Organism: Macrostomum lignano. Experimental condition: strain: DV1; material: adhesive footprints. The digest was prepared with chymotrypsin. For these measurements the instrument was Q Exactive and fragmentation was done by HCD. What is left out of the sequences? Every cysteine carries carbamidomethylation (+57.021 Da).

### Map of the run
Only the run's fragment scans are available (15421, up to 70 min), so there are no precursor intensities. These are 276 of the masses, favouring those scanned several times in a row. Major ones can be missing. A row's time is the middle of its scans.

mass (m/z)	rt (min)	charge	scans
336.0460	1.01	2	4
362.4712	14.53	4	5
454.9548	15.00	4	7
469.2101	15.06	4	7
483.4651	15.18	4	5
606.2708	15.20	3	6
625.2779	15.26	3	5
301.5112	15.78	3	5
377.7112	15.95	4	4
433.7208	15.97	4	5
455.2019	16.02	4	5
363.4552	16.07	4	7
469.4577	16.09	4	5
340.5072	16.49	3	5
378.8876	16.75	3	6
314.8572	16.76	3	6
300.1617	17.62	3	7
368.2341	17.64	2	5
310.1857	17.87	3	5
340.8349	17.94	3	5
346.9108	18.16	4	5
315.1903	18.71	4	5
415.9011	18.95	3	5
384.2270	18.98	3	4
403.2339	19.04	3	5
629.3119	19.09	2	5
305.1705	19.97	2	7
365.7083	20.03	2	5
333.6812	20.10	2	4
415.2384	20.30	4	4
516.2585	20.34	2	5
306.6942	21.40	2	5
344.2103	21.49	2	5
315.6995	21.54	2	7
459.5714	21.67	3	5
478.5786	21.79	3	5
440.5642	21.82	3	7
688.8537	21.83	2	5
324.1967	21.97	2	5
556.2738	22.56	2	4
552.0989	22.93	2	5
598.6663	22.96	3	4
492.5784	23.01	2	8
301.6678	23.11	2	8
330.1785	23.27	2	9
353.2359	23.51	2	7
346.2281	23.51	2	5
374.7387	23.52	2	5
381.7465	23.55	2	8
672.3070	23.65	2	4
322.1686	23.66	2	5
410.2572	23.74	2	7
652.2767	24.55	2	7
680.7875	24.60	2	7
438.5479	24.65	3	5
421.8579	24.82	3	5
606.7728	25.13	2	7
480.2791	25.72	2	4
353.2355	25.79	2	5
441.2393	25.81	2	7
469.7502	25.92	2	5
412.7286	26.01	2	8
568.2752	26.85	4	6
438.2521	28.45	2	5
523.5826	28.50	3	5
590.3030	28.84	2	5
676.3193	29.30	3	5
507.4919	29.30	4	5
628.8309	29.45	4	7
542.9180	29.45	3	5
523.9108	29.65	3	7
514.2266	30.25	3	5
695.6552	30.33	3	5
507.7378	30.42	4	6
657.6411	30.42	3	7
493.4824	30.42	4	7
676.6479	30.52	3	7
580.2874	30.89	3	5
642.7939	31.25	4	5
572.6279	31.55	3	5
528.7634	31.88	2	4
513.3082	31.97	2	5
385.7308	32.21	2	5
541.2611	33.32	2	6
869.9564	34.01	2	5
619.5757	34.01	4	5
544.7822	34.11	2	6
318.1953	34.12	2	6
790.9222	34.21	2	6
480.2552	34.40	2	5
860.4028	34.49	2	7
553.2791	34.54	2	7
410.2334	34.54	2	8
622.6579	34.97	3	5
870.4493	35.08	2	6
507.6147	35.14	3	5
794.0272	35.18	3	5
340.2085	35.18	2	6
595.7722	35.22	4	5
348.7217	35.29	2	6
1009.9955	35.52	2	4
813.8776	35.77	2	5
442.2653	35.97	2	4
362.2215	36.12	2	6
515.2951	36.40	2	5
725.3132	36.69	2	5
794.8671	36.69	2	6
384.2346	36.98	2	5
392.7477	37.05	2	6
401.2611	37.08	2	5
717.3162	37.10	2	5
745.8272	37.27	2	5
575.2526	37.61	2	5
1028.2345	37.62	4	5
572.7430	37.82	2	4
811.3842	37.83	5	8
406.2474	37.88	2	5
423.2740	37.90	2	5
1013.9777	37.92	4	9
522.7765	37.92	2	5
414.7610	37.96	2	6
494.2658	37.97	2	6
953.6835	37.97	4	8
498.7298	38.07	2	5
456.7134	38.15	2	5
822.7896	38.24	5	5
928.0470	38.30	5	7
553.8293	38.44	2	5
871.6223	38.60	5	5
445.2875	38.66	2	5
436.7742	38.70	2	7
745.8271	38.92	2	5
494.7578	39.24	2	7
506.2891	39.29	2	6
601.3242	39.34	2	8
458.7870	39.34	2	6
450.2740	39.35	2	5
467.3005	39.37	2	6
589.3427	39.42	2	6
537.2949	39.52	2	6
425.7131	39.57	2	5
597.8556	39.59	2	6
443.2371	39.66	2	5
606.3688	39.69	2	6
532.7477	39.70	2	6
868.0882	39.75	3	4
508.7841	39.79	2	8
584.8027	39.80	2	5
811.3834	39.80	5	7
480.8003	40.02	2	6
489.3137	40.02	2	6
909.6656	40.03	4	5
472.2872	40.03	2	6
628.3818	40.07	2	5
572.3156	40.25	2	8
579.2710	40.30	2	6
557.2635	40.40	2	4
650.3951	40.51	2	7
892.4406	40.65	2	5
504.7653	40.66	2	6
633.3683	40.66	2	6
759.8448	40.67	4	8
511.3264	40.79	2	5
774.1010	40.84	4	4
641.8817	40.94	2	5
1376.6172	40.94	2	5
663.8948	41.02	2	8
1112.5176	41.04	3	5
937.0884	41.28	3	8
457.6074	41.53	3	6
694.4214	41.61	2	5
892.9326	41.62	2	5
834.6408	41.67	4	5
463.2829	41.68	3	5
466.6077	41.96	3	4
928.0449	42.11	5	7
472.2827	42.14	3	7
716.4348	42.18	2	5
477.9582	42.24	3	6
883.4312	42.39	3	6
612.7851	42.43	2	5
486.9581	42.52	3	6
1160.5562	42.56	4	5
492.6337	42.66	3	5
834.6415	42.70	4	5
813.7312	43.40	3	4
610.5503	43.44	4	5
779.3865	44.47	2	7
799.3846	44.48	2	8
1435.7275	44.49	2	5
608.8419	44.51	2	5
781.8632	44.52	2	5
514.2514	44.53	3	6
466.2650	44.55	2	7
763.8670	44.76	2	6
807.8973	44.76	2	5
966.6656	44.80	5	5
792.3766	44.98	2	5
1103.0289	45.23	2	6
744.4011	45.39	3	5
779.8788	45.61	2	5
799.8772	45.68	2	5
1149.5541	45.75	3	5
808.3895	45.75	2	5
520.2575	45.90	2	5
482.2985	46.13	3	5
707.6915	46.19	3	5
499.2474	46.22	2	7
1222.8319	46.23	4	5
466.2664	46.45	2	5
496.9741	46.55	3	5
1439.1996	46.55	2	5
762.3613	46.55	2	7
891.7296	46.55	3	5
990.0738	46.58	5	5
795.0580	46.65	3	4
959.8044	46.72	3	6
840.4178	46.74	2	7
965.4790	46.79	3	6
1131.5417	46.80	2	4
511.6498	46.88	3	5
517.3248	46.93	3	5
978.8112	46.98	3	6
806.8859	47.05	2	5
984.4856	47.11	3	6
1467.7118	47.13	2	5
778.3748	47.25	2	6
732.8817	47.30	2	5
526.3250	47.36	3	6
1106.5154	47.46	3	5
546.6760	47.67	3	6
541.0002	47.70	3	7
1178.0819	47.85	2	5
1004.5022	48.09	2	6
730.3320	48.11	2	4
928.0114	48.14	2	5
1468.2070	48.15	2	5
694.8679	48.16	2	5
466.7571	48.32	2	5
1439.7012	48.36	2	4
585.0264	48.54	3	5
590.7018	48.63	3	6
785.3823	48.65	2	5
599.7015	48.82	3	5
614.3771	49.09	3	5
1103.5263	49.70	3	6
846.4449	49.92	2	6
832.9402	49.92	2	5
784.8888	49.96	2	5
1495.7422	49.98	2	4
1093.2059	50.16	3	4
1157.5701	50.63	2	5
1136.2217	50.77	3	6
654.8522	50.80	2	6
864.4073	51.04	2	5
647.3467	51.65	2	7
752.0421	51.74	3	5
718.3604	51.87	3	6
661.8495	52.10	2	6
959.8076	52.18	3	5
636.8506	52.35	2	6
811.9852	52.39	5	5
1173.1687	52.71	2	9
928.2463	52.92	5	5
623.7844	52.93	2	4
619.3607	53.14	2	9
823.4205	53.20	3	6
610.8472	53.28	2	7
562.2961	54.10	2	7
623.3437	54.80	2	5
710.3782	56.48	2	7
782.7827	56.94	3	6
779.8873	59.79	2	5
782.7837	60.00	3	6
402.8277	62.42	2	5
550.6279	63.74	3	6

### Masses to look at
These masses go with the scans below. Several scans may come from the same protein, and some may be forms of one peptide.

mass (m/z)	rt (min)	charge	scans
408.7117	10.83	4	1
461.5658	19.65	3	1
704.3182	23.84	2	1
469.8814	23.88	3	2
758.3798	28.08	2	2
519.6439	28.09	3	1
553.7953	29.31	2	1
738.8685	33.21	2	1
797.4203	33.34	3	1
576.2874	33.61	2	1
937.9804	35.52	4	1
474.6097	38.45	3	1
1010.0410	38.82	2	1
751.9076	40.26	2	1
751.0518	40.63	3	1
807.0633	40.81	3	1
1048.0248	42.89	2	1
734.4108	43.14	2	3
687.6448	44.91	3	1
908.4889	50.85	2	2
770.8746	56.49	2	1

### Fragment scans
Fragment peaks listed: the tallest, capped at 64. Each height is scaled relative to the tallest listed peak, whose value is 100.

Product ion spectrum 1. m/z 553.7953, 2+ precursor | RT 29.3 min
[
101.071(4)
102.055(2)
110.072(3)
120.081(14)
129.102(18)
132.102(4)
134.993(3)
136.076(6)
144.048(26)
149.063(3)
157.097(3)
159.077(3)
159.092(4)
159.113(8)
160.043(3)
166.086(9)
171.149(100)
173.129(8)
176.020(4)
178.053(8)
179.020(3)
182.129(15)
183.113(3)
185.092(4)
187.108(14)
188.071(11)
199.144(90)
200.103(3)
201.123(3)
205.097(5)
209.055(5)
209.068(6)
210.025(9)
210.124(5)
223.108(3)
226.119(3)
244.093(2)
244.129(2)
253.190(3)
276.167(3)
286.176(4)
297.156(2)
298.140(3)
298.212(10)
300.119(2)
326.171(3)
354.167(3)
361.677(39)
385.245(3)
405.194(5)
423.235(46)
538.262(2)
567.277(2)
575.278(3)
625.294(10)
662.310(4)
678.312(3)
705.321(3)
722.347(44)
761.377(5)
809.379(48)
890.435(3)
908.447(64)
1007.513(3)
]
Peaks accounted for:
166.09	y1 +F
423.24	y3 +TR
538.26	y4 +D
625.29	y5 +S
722.35	y6 +P
361.68	y6++
809.38	y7 +S
405.19	y7++
908.45	y8 +V
1007.51	y9 +V
199.14	b2 +VV
298.21	b3 +V
385.25	b4 +S
705.32	y6-NH3
890.44	y8-H2O
171.15	a2
157.10	int(SP-CO)
159.11	int(VS-CO)
185.09	int(SP)
187.11	int(VS)
286.18	int(VVS)
300.12	int(PSD)
120.08	imm(F)
Candidate: VVVSPSDTRF - 0.99
Protein: a variant or close relative of VWFA domain-containing protein (A0A1I8G8D6)

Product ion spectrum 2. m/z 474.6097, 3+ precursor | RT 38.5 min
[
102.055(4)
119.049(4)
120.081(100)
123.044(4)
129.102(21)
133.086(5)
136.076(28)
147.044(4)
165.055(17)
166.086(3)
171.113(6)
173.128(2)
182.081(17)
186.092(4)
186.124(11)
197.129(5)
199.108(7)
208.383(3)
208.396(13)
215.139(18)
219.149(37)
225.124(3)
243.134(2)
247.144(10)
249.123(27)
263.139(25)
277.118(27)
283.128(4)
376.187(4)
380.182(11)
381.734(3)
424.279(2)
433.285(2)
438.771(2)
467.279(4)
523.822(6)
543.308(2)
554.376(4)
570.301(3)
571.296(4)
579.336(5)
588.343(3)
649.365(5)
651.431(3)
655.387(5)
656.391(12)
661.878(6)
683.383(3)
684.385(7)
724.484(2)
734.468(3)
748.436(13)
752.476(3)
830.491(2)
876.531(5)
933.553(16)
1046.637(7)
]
Peaks accounted for:
182.08	y1 +Y
283.13	y2 +T
380.18	y3 +P
649.37	y5 +RI
748.44	y6 +V
876.53	y7 +K
438.77	y7++
933.55	y8 +G
467.28	y8++
1046.64	y9 +L
523.82	y9++
588.34	y10++ +E
661.88	y11++ +F
247.14	b2 +VF
376.19	b3 +E
579.34	y10-H2O++
219.15	a2
171.11	int(LG)
186.12	int(GK)
199.11	int(PT)
215.14	int(EL-CO)
225.12	int(EL-H2O)
243.13	int(EL)
249.12	int(FE-CO)
277.12	int(FE)
102.06	imm(E)
120.08	imm(F)
136.08	imm(Y)
Candidate: VFELGKVRIPTY - 0.99
Protein: VWFA domain-containing protein (A0A1I8G8D6)

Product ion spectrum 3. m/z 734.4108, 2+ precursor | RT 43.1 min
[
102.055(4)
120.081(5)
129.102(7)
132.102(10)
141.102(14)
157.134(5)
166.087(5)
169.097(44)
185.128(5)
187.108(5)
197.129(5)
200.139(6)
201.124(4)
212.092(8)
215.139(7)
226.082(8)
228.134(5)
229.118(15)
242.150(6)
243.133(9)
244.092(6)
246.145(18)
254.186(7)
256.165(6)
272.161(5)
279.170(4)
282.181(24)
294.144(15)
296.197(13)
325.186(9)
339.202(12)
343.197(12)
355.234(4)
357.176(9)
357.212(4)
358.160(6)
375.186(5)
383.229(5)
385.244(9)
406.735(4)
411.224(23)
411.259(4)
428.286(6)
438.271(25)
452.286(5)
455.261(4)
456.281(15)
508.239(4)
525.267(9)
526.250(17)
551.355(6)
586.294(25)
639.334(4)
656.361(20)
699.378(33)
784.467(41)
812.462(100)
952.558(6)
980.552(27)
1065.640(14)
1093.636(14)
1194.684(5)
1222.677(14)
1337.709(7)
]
Peaks accounted for:
132.10	y1 +L
246.15	y2 +N
375.19	y3 +E
656.36	y6 +PAI
586.29	b5
699.38	b6 +L
812.46	b7 +I
406.74	b7++
455.26	b8++ +P
980.55	b9 +A
1093.64	b10 +I
1222.68	b11 +E
228.13	y2-H2O
229.12	y2-NH3
357.18	y3-H2O
358.16	y3-NH3
639.33	y6-NH3
784.47	a7
952.56	a9
1065.64	a10
1194.68	a11
282.18	int(IPA)
411.22	int(PAIE)
525.27	int(PAIEN)
102.06	imm(E)
Candidate: RTVNDLIPAIENL - 0.99
Protein: VWFA domain-containing protein (A0A1I8G8D6)

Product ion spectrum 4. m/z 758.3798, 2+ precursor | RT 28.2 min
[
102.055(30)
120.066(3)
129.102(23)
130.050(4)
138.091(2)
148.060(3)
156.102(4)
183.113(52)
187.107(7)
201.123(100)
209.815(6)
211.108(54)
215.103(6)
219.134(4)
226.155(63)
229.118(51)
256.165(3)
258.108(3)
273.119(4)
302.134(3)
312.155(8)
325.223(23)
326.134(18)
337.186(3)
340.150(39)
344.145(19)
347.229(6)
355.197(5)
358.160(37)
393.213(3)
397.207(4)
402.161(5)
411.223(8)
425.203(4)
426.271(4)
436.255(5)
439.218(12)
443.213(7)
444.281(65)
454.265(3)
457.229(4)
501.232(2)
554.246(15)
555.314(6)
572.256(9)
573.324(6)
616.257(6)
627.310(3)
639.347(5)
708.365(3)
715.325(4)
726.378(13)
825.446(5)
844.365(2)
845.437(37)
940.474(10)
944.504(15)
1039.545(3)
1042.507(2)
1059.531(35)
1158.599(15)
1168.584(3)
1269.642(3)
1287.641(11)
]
Peaks accounted for:
120.07	y1 +T
219.13	y2 +V
347.23	y3 +K
444.28	y4 +P
573.32	y5 +E
845.44	y8 +SGQ
944.50	y9 +V
1059.53	y10 +D
1158.60	y11 +V
1287.64	y12 +E
229.12	b2 +EV
358.16	b3 +E
457.23	b4 +V
572.26	b5 +D
426.27	y4-H2O
555.31	y5-H2O
1042.51	y10-NH3
1269.64	y12-H2O
211.11	b2-H2O
340.15	b3-H2O
439.22	b4-H2O
554.25	b5-H2O
102.06	a1
201.12	a2
187.11	int(VS)
215.10	int(VD)
226.16	int(PK)
258.11	int(QE)
273.12	int(SGQ)
302.13	int(DVS)
325.22	int(PKV)
326.13	int(EVD-H2O)
337.19	int(EPK-H2O)
344.15	int(EVD)
355.20	int(EPK)
402.16	int(SGQE)
443.21	int(VEVD)
454.27	int(EPKV)
Candidate: EVEVDVSGQEPKVT - 0.99
Protein: Vitellogenin domain-containing protein (A0A1I8JCU4)

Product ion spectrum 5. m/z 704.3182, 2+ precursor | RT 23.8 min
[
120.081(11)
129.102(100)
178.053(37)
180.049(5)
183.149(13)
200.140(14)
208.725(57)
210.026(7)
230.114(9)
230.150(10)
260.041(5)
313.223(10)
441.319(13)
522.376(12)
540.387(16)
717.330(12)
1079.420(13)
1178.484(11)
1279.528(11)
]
Peaks accounted for:
717.33	y6
1079.42	y9 +SCD
1178.48	y10 +V
1279.53	y11 +T
230.15	b2 +KT
Candidate: KTVSCDSRPDGW - 0.90
Protein: VWFA domain-containing protein (A0A1I8G8D6)

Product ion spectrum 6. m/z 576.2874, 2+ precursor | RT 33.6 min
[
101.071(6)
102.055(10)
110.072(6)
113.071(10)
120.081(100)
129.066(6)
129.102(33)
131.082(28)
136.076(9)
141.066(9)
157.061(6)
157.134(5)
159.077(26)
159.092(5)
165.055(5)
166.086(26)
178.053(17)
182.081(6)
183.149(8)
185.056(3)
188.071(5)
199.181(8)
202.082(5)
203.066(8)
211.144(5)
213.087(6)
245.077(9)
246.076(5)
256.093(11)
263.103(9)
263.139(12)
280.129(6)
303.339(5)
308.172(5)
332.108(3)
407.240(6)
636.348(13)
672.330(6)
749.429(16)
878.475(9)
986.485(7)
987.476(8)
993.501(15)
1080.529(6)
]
Peaks accounted for:
166.09	y1 +F
280.13	y2 +N
636.35	y5 +RIS
749.43	y6 +I
878.48	y7 +E
993.50	y8 +D
1080.53	y9 +S
159.08	b2 +AS
672.33	b6
986.49	b9 +ISN
263.10	y2-NH3
141.07	b2-H2O
256.09	b3-H2O
131.08	a2
185.06	int(SD-H2O)
202.08	int(SN)
203.07	int(SD)
245.08	int(DE)
332.11	int(SDE)
102.06	imm(E)
120.08	imm(F)
Candidate: ASDEIRISNF - 0.99
Protein: VWFA domain-containing protein (A0A1I8G8D6)

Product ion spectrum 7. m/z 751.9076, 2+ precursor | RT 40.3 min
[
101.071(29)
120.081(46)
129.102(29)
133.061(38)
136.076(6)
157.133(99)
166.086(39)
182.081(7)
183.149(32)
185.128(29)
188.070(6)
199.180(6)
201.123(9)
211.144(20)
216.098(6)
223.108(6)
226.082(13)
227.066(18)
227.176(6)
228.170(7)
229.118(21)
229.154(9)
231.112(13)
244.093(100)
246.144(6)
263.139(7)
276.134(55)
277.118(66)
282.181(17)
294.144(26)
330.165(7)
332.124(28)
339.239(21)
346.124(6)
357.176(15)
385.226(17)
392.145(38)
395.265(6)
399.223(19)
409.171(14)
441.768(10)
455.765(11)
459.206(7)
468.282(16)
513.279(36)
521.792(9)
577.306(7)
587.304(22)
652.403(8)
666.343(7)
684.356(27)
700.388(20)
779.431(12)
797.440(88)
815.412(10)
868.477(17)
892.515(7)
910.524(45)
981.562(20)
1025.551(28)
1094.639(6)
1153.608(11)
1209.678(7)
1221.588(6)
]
Peaks accounted for:
166.09	y1 +F
294.14	y2 +Q
409.17	y3 +D
185.13	b2 +AL
282.18	b3 +P
395.27	b4 +I
652.40	b6 +KE
868.48	b8 +SE
981.56	b9 +I
1094.64	b10 +I
1209.68	b11 +D
276.13	y2-H2O
277.12	y2-NH3
392.15	y3-NH3
157.13	a2
330.17	int(SEI)
339.24	int(PIK)
346.12	int(ESE)
357.18	int(IDQ)
459.21	int(ESEI)
468.28	int(PIKE)
684.36	int(PIKESE)
101.07	imm(Q)
120.08	imm(F)
Candidate: ALPIKESEIIDQF - 0.99
Protein: Small ribosomal subunit protein uS5 (A0A1I8HXS2)

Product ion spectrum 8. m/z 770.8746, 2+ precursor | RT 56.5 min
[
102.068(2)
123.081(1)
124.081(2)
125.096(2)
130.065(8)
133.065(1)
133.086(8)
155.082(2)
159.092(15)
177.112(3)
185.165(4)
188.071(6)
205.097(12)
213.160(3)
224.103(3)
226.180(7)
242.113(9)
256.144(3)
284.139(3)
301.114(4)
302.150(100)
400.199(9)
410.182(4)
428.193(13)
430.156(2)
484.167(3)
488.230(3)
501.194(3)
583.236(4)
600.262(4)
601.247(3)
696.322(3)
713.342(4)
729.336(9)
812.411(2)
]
Peaks accounted for: none
Candidate: no reliable match

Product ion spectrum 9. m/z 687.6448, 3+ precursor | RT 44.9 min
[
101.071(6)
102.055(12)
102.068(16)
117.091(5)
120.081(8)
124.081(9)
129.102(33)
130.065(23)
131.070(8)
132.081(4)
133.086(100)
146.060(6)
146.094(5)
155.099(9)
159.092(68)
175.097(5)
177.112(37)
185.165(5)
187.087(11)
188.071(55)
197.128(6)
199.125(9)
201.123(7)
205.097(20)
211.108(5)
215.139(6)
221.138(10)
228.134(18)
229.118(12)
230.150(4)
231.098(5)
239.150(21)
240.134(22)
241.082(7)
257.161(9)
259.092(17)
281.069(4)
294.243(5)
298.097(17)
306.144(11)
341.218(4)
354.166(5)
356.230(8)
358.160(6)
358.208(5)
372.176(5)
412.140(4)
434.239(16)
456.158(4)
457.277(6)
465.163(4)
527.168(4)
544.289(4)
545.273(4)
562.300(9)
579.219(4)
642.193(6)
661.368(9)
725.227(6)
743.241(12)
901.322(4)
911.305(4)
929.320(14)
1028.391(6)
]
Peaks accounted for:
205.10	y1 +W
306.14	y2 +T
434.24	y3 +K
562.30	y4 +Q
661.37	y5 +V
298.10	b2 +CH
412.14	b3 +N
527.17	b4 +D
642.19	b5 +D
743.24	b6 +T
929.32	b7 +W
465.16	b7++
1028.39	b8 +V
579.22	b9++ +E
187.09	y1-H2O
544.29	y4-H2O
545.27	y4-NH3
725.23	b6-H2O
911.31	b7-H2O
456.16	b7-H2O++
901.32	a7
341.22	int(IVQ)
354.17	int(EEI-H2O)
356.23	int(VQK)
358.16	int(VEE)
358.21	int(QKT)
372.18	int(EEI)
457.28	int(VQKT)
101.07	imm(Q)
102.06	imm(E)
159.09	imm(W)
Candidate: CHNDDTWVEEIVQKTW isolated at M+1 - 0.99
Protein: VWFA domain-containing protein (A0A1I8G8D6)

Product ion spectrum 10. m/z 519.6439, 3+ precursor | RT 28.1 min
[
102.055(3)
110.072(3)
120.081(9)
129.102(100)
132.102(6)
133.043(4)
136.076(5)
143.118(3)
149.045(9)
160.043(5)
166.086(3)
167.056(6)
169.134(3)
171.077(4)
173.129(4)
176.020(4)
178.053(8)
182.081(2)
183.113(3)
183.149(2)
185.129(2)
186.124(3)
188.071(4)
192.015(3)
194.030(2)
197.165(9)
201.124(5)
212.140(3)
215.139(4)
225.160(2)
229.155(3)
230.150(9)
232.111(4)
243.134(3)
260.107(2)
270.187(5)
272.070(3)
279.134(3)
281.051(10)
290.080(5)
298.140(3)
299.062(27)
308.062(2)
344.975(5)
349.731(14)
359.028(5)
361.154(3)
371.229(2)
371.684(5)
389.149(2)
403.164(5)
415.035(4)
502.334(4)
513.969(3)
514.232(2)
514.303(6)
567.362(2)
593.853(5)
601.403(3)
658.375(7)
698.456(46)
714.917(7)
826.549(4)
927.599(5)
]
Peaks accounted for:
132.10	y1 +L
502.33	y4 +RTI
601.40	y5 +V
698.46	y6 +P
349.73	y6++
826.55	y7 +K
927.60	y8 +T
593.85	y10++ +CV
658.38	y11++ +E
714.92	y12++ +I
371.23	b3 +KIE
225.16	b2-NH3
514.23	b4-NH3
513.97	parent-NH3+++
361.15	int(CVT)
389.15	int(ECV)
403.16	int(IEC)
567.36	int(PVRTI)
102.06	imm(E)
133.04	imm(C(cam))
Candidate: KIECVTKPVRTIL - 0.99
Protein: VWFA domain-containing protein (A0A1I8G8D6)

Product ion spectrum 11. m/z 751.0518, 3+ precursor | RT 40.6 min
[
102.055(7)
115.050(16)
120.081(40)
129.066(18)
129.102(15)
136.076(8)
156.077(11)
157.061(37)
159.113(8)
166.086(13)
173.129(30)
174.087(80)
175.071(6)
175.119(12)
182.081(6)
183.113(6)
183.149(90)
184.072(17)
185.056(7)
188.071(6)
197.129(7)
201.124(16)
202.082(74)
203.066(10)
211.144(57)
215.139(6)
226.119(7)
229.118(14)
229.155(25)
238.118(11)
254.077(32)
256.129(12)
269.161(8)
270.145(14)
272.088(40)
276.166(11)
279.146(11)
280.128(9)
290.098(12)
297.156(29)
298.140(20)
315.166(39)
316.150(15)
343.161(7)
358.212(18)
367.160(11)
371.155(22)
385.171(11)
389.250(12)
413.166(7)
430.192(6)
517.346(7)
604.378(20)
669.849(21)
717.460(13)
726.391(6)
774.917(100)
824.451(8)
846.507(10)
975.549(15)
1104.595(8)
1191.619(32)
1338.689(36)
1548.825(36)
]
Peaks accounted for:
175.12	y1 +R
276.17	y2 +T
389.25	y3 +I
517.35	y4 +K
604.38	y5 +S
717.46	y6 +I
846.51	y7 +E
975.55	y8 +E
1104.60	y9 +E
1191.62	y10 +S
1338.69	y11 +F
669.85	y11++
726.39	y12++ +I
1548.83	y13 +P
774.92	y13++
824.45	y14++ +V
202.08	b2 +NS
315.17	b3 +L
430.19	b4 +D
184.07	b2-H2O
185.06	b2-NH3
297.16	b3-H2O
298.14	b3-NH3
413.17	b4-NH3
174.09	a2
157.06	int(SS-H2O)
173.13	int(SL-CO)
175.07	int(SS)
183.11	int(SL-H2O)
183.15	int(PI-CO)
197.13	int(VP)
201.12	int(SL)
203.07	int(DS)
211.14	int(PI)
215.14	int(IT)
229.12	int(LD)
272.09	int(DSS-H2O)
290.10	int(DSS)
316.15	int(SLD)
358.21	int(PIF)
102.06	imm(E)
120.08	imm(F)
Candidate: NSLDSSVPIFSEEEISKITR - 0.99
Protein: Vitellogenin domain-containing protein (A0A1I8JCU4)

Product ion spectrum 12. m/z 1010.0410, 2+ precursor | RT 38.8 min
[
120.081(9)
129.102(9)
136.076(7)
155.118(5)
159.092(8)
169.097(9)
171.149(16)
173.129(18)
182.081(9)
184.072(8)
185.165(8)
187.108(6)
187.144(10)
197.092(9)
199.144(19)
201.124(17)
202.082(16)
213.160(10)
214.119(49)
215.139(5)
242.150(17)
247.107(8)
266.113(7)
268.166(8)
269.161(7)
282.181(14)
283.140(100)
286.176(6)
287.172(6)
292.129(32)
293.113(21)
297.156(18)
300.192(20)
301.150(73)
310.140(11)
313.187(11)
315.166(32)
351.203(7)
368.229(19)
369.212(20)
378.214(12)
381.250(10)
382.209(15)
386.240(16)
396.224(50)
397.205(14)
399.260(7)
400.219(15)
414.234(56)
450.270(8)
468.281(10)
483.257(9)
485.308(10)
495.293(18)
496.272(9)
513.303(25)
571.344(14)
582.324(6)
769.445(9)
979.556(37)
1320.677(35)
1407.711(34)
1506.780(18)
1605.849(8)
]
Peaks accounted for:
182.08	y1 +Y
310.14	y2 +Q
979.56	y8
1320.68	y11 +PED
1407.71	y12 +S
1506.78	y13 +V
1605.85	y14 +V
214.12	b2 +VN
301.15	b3 +S
414.23	b4 +I
513.30	b5 +V
292.13	y2-H2O
293.11	y2-NH3
197.09	b2-NH3
283.14	b3-H2O
396.22	b4-H2O
397.21	b4-NH3
495.29	b5-H2O
496.27	b5-NH3
386.24	a4
485.31	a5
169.10	int(VS-H2O)
171.15	int(VV-CO)
173.13	int(SI-CO)
184.07	int(NS-H2O)
185.17	int(IV-CO)
187.11	int(VS)
199.14	int(VV)
201.12	int(SI)
202.08	int(NS)
213.16	int(IV)
242.15	int(IQ)
268.17	int(VVS-H2O)
282.18	int(SIV-H2O)
286.18	int(VVS)
297.16	int(NSI-H2O)
300.19	int(SIV)
315.17	int(NSI)
399.26	int(SIVV)
136.08	imm(Y)
Candidate: VNSIVVSPEDTRVSIIQY - 0.99
Protein: VWFA domain-containing protein (A0A1I8G8D6)

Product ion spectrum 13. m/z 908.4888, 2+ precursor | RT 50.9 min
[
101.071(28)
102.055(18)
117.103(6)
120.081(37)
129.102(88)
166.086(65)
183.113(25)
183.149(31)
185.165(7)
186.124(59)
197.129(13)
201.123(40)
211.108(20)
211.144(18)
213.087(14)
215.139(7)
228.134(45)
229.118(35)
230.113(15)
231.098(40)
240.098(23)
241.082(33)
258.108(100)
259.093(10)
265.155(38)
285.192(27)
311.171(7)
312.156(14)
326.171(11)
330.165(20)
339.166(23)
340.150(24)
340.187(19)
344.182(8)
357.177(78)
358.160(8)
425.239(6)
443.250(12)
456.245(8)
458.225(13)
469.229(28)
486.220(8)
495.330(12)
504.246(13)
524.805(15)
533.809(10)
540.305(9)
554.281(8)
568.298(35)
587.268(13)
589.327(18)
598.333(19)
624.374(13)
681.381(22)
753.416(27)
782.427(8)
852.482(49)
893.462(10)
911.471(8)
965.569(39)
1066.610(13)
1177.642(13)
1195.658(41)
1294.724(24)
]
Peaks accounted for:
166.09	y1 +F
265.16	y2 +V
285.19	b3 +VGK
495.33	b5 +PI
624.37	b6 +E
753.42	b7 +E
852.48	b8 +V
965.57	b9 +I
1066.61	b10 +T
533.81	b10++
1195.66	b11 +E
598.33	b11++
1294.72	b12 +V
504.25	y4-H2O
524.81	b10-H2O++
1177.64	b11-H2O
589.33	b11-H2O++
129.10	a2
312.16	int(TEV-H2O)
326.17	int(ITE-H2O)
330.17	int(TEV)
339.17	int(EVQ-H2O)
340.15	int(EEV-H2O)
340.19	int(PIE)
344.18	int(ITE)
357.18	int(EVQ)
358.16	int(EEV)
443.25	int(EVIT)
456.25	int(VQEV)
458.23	int(TEVQ)
469.23	int(PIEE)
486.22	int(EVQE)
568.30	int(PIEEV)
681.38	int(PIEEVI)
101.07	imm(Q)
102.06	imm(E)
120.08	imm(F)
Candidate: VGKPIEEVITEVQEVF - 0.99
Protein: VWFA domain-containing protein (A0A1I8G8D6)

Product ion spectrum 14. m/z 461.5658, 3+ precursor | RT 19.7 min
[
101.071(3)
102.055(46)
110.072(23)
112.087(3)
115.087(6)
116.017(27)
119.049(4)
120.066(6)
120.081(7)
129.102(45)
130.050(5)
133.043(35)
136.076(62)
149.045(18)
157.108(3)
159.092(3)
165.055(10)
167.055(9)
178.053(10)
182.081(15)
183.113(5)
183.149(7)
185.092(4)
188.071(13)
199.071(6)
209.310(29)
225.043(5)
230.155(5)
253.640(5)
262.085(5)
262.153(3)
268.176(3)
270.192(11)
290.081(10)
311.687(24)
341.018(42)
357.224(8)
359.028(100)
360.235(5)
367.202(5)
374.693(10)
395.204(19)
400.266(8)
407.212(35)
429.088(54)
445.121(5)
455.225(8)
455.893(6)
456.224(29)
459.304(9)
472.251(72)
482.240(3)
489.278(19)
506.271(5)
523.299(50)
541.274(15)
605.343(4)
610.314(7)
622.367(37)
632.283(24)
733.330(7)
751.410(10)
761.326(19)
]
Peaks accounted for:
182.08	y1 +Y
395.20	y3 +RG
523.30	y4 +K
262.15	y4++
622.37	y5 +V
311.69	y5++
751.41	y6 +E
456.22	y7++ +C
270.19	b2 +RL
357.22	b3 +S
472.25	b4 +D
632.28	b5 +C
761.33	b6 +E
506.27	y4-NH3
253.64	y4-NH3++
605.34	y5-NH3
367.20	y6-H2O++
455.23	b4-NH3
733.33	a6
455.89	parent-NH3+++
102.06	imm(E)
112.09	imm(R-NH3)
133.04	imm(C(cam))
136.08	imm(Y)
Candidate: RLSDCEVKRGY - 0.99
Protein: VWFA domain-containing protein (A0A1I8G8D6)

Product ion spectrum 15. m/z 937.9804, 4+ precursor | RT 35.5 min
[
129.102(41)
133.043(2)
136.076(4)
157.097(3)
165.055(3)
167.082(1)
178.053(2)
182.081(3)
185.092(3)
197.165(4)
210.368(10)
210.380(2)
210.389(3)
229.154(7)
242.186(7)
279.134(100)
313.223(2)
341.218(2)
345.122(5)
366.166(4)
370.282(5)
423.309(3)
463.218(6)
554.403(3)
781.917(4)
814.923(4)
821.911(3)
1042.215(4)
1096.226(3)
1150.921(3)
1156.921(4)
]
Peaks accounted for:
182.08	y1 +Y
279.13	y2 +P
366.17	y3 +S
463.22	y4 +P
242.19	b2 +KI
370.28	b3 +K
554.40	b5 +AI
423.31	b4-H2O
157.10	int(PS-CO)
167.08	int(PS-H2O)
185.09	int(PS)
313.22	int(IKA)
345.12	int(CPS)
133.04	imm(C(cam))
136.08	imm(Y)
Candidate: KIKAINSVLDEEEKCVDRVDRSTIPVQCPSPY isolated at M+3 - 0.60; alternatively something else - 0.40
Protein: VWFA domain-containing protein (A0A1I8G8D6), if the peptide is right

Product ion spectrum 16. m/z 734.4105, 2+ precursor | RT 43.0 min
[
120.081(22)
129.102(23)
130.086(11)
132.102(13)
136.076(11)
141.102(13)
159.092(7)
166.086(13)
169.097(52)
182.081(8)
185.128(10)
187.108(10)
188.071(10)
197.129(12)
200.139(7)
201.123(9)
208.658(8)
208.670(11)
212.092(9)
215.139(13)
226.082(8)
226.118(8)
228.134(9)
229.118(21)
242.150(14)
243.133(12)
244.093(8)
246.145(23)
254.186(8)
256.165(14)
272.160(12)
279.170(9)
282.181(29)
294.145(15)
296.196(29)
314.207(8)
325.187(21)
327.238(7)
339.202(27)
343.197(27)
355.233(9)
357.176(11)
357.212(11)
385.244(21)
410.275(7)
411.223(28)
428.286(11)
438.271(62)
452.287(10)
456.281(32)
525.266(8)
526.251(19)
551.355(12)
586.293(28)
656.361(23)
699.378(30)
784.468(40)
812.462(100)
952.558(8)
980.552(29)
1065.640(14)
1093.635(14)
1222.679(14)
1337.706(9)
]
The same precursor as scan 3 and at about the same time. Shared peaks include scan 3's b6, b7, b9, b10, b11, y1, y2 and y6.
Peaks accounted for:
132.10	y1 +L
246.15	y2 +N
656.36	y6
586.29	b5
699.38	b6 +L
812.46	b7 +I
980.55	b9 +PA
1093.64	b10 +I
1222.68	b11 +E
228.13	y2-H2O
229.12	y2-NH3
357.18	y3-H2O
784.47	a7
952.56	a9
1065.64	a10
282.18	int(IPA)
411.22	int(PAIE)
525.27	int(PAIEN)
Candidate: RTVNDLIPAIENL - 0.99
Protein: VWFA domain-containing protein (A0A1I8G8D6)

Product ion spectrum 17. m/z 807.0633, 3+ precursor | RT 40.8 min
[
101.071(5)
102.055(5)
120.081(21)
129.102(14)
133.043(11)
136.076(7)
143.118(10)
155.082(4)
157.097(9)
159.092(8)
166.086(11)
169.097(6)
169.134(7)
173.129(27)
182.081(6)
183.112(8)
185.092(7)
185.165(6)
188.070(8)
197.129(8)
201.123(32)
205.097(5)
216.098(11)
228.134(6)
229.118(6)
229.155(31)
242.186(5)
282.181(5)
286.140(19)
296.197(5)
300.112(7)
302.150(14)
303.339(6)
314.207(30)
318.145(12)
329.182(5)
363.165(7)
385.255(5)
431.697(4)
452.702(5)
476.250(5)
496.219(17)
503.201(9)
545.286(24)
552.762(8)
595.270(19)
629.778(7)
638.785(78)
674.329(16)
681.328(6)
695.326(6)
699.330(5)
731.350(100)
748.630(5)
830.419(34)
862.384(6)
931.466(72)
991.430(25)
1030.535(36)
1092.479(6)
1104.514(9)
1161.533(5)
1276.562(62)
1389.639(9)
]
Peaks accounted for:
229.16	y2 +PL
385.26	y3 +R
545.29	y4 +C
674.33	y5 +E
731.35	y6 +G
830.42	y7 +V
931.47	y8 +T
1030.54	y9 +V
185.09	b2 +SP
862.38	b7
431.70	b7++
991.43	b8 +E
496.22	b8++
1104.51	b9 +L
552.76	b9++
1161.53	b10 +G
1276.56	b11 +D
638.79	b11++
1389.64	b12 +I
695.33	b12++
629.78	b11-H2O++
157.10	a2
173.13	int(VT-CO)
183.11	int(VT-H2O)
201.12	int(VT)
229.12	int(VE)
286.14	int(LGD)
296.20	int(IVT-H2O)
314.21	int(IVT)
503.20	int(GECR)
102.06	imm(E)
120.08	imm(F)
133.04	imm(C(cam))
Candidate: SPCFRDVELGDIVTVGECRPL - 0.99
Protein: Small ribosomal subunit protein uS17 (BOX15_Mlig014973g1, A0A267DMY8)

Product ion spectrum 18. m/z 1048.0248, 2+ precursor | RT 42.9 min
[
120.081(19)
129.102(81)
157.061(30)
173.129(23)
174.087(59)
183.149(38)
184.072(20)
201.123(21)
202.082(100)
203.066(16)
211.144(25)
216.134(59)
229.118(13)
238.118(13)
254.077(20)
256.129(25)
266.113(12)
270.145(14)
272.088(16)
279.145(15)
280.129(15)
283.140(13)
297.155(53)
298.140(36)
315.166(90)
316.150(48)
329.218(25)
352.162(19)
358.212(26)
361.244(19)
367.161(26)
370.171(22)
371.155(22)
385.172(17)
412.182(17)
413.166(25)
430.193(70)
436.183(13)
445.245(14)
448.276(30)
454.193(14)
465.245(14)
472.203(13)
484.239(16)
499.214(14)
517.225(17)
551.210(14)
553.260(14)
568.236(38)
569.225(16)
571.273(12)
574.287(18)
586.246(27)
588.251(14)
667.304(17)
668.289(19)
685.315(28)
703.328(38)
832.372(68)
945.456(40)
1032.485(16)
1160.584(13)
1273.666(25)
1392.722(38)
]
Against scan 11, the neutral mass is about 156.10 Da lighter. The peaks in common include scan 11's b2, b3 and b4. Moved by the same mass: scan 11's y4 to 361.24 (y3 here), y5 to 448.28 (y4 here), y13 to 1392.72 (y12 here).
Peaks accounted for:
361.24	y3 +KIT
448.28	y4 +S
1392.72	y12
202.08	b2 +NS
315.17	b3 +L
430.19	b4 +D
517.23	b5 +S
703.33	b7 +SV
184.07	b2-H2O
297.16	b3-H2O
298.14	b3-NH3
412.18	b4-H2O
413.17	b4-NH3
499.21	b5-H2O
586.25	b6-H2O
685.32	b7-H2O
174.09	a2
316.15	int(SLD)
329.22	int(ISK)
358.21	int(PIF)
445.25	int(PIFS)
574.29	int(PIFSE)
120.08	imm(F)
Candidate: NSLDSSVPIFSEEEISKIT - 0.90
Protein: Vitellogenin domain-containing protein (A0A1I8JCU4)

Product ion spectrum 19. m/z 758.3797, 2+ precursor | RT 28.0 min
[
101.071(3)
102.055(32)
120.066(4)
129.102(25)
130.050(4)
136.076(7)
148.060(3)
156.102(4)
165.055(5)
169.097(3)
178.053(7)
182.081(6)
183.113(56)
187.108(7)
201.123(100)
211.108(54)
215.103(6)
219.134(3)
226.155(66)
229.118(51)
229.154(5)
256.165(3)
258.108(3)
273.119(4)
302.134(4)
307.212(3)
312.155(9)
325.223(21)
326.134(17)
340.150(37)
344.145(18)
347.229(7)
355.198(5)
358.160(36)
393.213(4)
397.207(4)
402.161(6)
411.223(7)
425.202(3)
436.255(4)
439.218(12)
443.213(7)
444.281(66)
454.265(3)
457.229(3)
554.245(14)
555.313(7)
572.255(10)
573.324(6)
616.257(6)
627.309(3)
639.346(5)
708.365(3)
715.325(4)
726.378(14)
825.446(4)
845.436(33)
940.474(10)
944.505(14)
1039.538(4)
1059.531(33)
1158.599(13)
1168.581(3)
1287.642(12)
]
The same precursor as scan 4 and at about the same time. Shared peaks include scan 4's y3, y4, y5, y8, y9, y10, y11 and y12.
Peaks accounted for:
120.07	y1 +T
219.13	y2 +V
347.23	y3 +K
444.28	y4 +P
573.32	y5 +E
845.44	y8 +SGQ
944.51	y9 +V
1059.53	y10 +D
1158.60	y11 +V
1287.64	y12 +E
229.12	b2 +EV
358.16	b3 +E
457.23	b4 +V
572.26	b5 +D
555.31	y5-H2O
211.11	b2-H2O
340.15	b3-H2O
439.22	b4-H2O
554.25	b5-H2O
102.06	a1
201.12	a2
169.10	int(VS-H2O)
187.11	int(VS)
215.10	int(VD)
226.16	int(PK)
258.11	int(QE)
273.12	int(SGQ)
302.13	int(DVS)
325.22	int(PKV)
326.13	int(EVD-H2O)
344.15	int(EVD)
355.20	int(EPK)
402.16	int(SGQE)
443.21	int(VEVD)
454.27	int(EPKV)
101.07	imm(Q)
Candidate: EVEVDVSGQEPKVT - 0.99
Protein: Vitellogenin domain-containing protein (A0A1I8JCU4)

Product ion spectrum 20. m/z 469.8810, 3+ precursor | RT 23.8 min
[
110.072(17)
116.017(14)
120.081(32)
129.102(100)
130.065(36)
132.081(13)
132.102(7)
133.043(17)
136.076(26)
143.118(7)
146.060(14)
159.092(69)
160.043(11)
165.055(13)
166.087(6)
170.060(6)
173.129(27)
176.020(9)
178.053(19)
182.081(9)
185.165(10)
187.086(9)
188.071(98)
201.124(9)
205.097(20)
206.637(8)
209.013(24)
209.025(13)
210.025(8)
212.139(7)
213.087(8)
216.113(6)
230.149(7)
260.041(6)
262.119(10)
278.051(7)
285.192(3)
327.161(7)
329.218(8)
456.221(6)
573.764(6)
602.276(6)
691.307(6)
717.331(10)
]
Peaks accounted for:
205.10	y1 +W
262.12	y2 +G
717.33	y6
230.15	b2 +KT
329.22	b3 +V
691.31	b6 +SCD
573.76	b10++
602.28	b11++ +G
187.09	y1-H2O
212.14	b2-H2O
133.04	imm(C(cam))
159.09	imm(W)
Candidate: KTVSCDSRPDGW - 0.90
Protein: VWFA domain-containing protein (A0A1I8G8D6)

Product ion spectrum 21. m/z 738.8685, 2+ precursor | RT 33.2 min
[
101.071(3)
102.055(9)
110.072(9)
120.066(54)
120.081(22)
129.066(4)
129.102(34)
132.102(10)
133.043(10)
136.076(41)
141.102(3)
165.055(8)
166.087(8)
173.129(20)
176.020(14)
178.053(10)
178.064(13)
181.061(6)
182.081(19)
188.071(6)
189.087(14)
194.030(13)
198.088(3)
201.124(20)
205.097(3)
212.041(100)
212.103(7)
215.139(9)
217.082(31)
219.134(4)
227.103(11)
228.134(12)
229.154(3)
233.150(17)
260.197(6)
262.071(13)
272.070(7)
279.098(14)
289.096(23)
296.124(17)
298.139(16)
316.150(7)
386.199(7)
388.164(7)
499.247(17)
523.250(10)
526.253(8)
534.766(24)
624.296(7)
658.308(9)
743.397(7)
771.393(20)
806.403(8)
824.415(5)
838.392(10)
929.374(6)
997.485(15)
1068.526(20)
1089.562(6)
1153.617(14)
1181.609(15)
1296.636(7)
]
Peaks accounted for:
182.08	y1 +Y
296.12	y2 +N
1089.56	y9
289.10	b2 +CQ
388.16	b3 +V
658.31	b5 +NR
771.39	b6 +L
386.20	b6++
997.49	b8 +PE
499.25	b8++
1068.53	b9 +A
534.77	b9++
1181.61	b10 +L
279.10	y2-NH3
272.07	b2-NH3
526.25	b9-NH3++
133.04	a1
743.40	a6
1153.62	a10
298.14	int(PEA)
101.07	imm(Q)
102.06	imm(E)
136.08	imm(Y)
Candidate: CQVNRLPEALNY - 0.98
Protein: Vitellogenin domain-containing protein (A0A1I8JCU4)

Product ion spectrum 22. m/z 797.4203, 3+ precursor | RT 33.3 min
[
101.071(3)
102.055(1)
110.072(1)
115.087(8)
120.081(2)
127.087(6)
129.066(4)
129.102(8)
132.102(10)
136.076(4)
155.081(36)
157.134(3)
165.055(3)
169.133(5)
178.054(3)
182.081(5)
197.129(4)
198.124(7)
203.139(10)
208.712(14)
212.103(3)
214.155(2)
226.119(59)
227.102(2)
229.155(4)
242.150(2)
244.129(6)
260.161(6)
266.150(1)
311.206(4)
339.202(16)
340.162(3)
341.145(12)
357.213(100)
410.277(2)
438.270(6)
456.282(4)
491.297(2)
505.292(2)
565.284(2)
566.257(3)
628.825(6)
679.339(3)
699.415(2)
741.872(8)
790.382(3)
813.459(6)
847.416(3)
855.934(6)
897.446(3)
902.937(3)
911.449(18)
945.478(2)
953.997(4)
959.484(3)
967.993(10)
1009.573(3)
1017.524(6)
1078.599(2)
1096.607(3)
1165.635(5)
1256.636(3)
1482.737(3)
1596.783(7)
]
Peaks accounted for:
132.10	y1 +L
203.14	y2 +A
260.16	y3 +G
357.21	y4 +P
456.28	y5 +V
699.42	b6
813.46	b7 +N
1009.57	b9 +PV
505.29	b9++
1096.61	b10 +S
1256.64	b11 +C
628.83	b11++
1482.74	b13 +PE
741.87	b13++
1596.78	b14 +N
847.42	b15++ +P
911.45	b16++ +Q
967.99	b17++ +L
1017.52	b18++ +V
242.15	y3-H2O
339.20	y4-H2O
120.08	b2-NH3++
1078.60	b10-H2O
790.38	b14-NH3++
902.94	b16-NH3++
959.48	b17-NH3++
127.09	int(PG-CO)
129.07	int(GA)
155.08	int(PG)
169.13	int(PV-CO)
197.13	int(PV)
198.12	int(PQ-CO)
212.10	int(NP)
226.12	int(PQ)
227.10	int(PE)
340.16	int(NPQ)
341.15	int(ENP)
438.27	int(PQLV)
566.26	int(PENPQ)
679.34	int(PENPQL)
101.07	imm(Q)
102.06	imm(E)
Candidate: RVKVSENPVSCPENPQLVPGAL - 0.99
Protein: VWFA domain-containing protein (A0A1I8G8D6)

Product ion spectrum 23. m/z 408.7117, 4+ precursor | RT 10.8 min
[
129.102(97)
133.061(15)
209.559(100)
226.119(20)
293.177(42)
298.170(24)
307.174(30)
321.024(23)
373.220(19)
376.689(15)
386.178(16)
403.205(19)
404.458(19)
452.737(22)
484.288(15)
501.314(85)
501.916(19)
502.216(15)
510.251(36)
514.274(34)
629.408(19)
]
Peaks accounted for:
501.31	y4
629.41	y5 +K
452.74	y7++ +CD
510.25	y8++ +D
386.18	b3 +DRN
514.27	b4 +K
307.17	b5++ +V
502.22	b8++ +DCD
129.10	y1-H2O
484.29	y4-NH3
298.17	b5-H2O++
404.46	parent-NH3++++
Candidate: DRNKVDCDKPRTK - 0.99
Protein: VWFA domain-containing protein (A0A1I8G8D6)

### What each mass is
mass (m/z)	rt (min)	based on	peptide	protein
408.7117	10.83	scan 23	DRNKVDCDKPRTK	VWFA domain-containing protein (A0A1I8G8D6)
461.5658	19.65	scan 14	RLSDCEVKRGY	VWFA domain-containing protein (A0A1I8G8D6)
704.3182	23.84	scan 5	KTVSCDSRPDGW	VWFA domain-containing protein (A0A1I8G8D6)
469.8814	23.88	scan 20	KTVSCDSRPDGW	VWFA domain-containing protein (A0A1I8G8D6)
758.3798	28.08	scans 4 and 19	EVEVDVSGQEPKVT	Vitellogenin domain-containing protein (A0A1I8JCU4)
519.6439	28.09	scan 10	KIECVTKPVRTIL	VWFA domain-containing protein (A0A1I8G8D6)
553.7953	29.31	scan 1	VVVSPSDTRF	a variant or close relative of VWFA domain-containing protein (A0A1I8G8D6)
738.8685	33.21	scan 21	CQVNRLPEALNY	Vitellogenin domain-containing protein (A0A1I8JCU4)
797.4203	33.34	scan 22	RVKVSENPVSCPENPQLVPGAL	VWFA domain-containing protein (A0A1I8G8D6)
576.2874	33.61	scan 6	ASDEIRISNF	VWFA domain-containing protein (A0A1I8G8D6)
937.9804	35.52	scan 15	KIKAINSVLDEEEKCVDRVDRSTIPVQCPSPY isolated at M+3 (uncertain)	VWFA domain-containing protein (A0A1I8G8D6), if the peptide is right
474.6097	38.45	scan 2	VFELGKVRIPTY	VWFA domain-containing protein (A0A1I8G8D6)
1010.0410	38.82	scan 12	VNSIVVSPEDTRVSIIQY	VWFA domain-containing protein (A0A1I8G8D6)
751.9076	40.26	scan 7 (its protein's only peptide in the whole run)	ALPIKESEIIDQF	Small ribosomal subunit protein uS5 (A0A1I8HXS2) (rests on one peptide)
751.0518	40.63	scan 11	NSLDSSVPIFSEEEISKITR	Vitellogenin domain-containing protein (A0A1I8JCU4)
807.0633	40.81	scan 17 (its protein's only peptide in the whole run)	SPCFRDVELGDIVTVGECRPL	Small ribosomal subunit protein uS17 (A0A267DMY8) (rests on one peptide)
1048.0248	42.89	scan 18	NSLDSSVPIFSEEEISKIT	Vitellogenin domain-containing protein (A0A1I8JCU4)
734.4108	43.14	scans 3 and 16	RTVNDLIPAIENL	VWFA domain-containing protein (A0A1I8G8D6)
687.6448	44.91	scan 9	CHNDDTWVEEIVQKTW isolated at M+1	VWFA domain-containing protein (A0A1I8G8D6)
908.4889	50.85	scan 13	VGKPIEEVITEVQEVF	VWFA domain-containing protein (A0A1I8G8D6)
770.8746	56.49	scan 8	not assigned	-

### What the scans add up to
- Scans 1, 2, 3, 5, 6, 9, 10, 12, 13, 14, 16, 20, 22 and 23: 12 peptides of VWFA domain-containing protein (A0A1I8G8D6) or of its close relatives. Scan 15 may belong here too.
- Scans 4, 11, 18, 19 and 21: 4 peptides of Vitellogenin domain-containing protein (A0A1I8JCU4). These scans cover residues 1989-2002, 2018-2029 and 2046-2065 of its 2081 residues.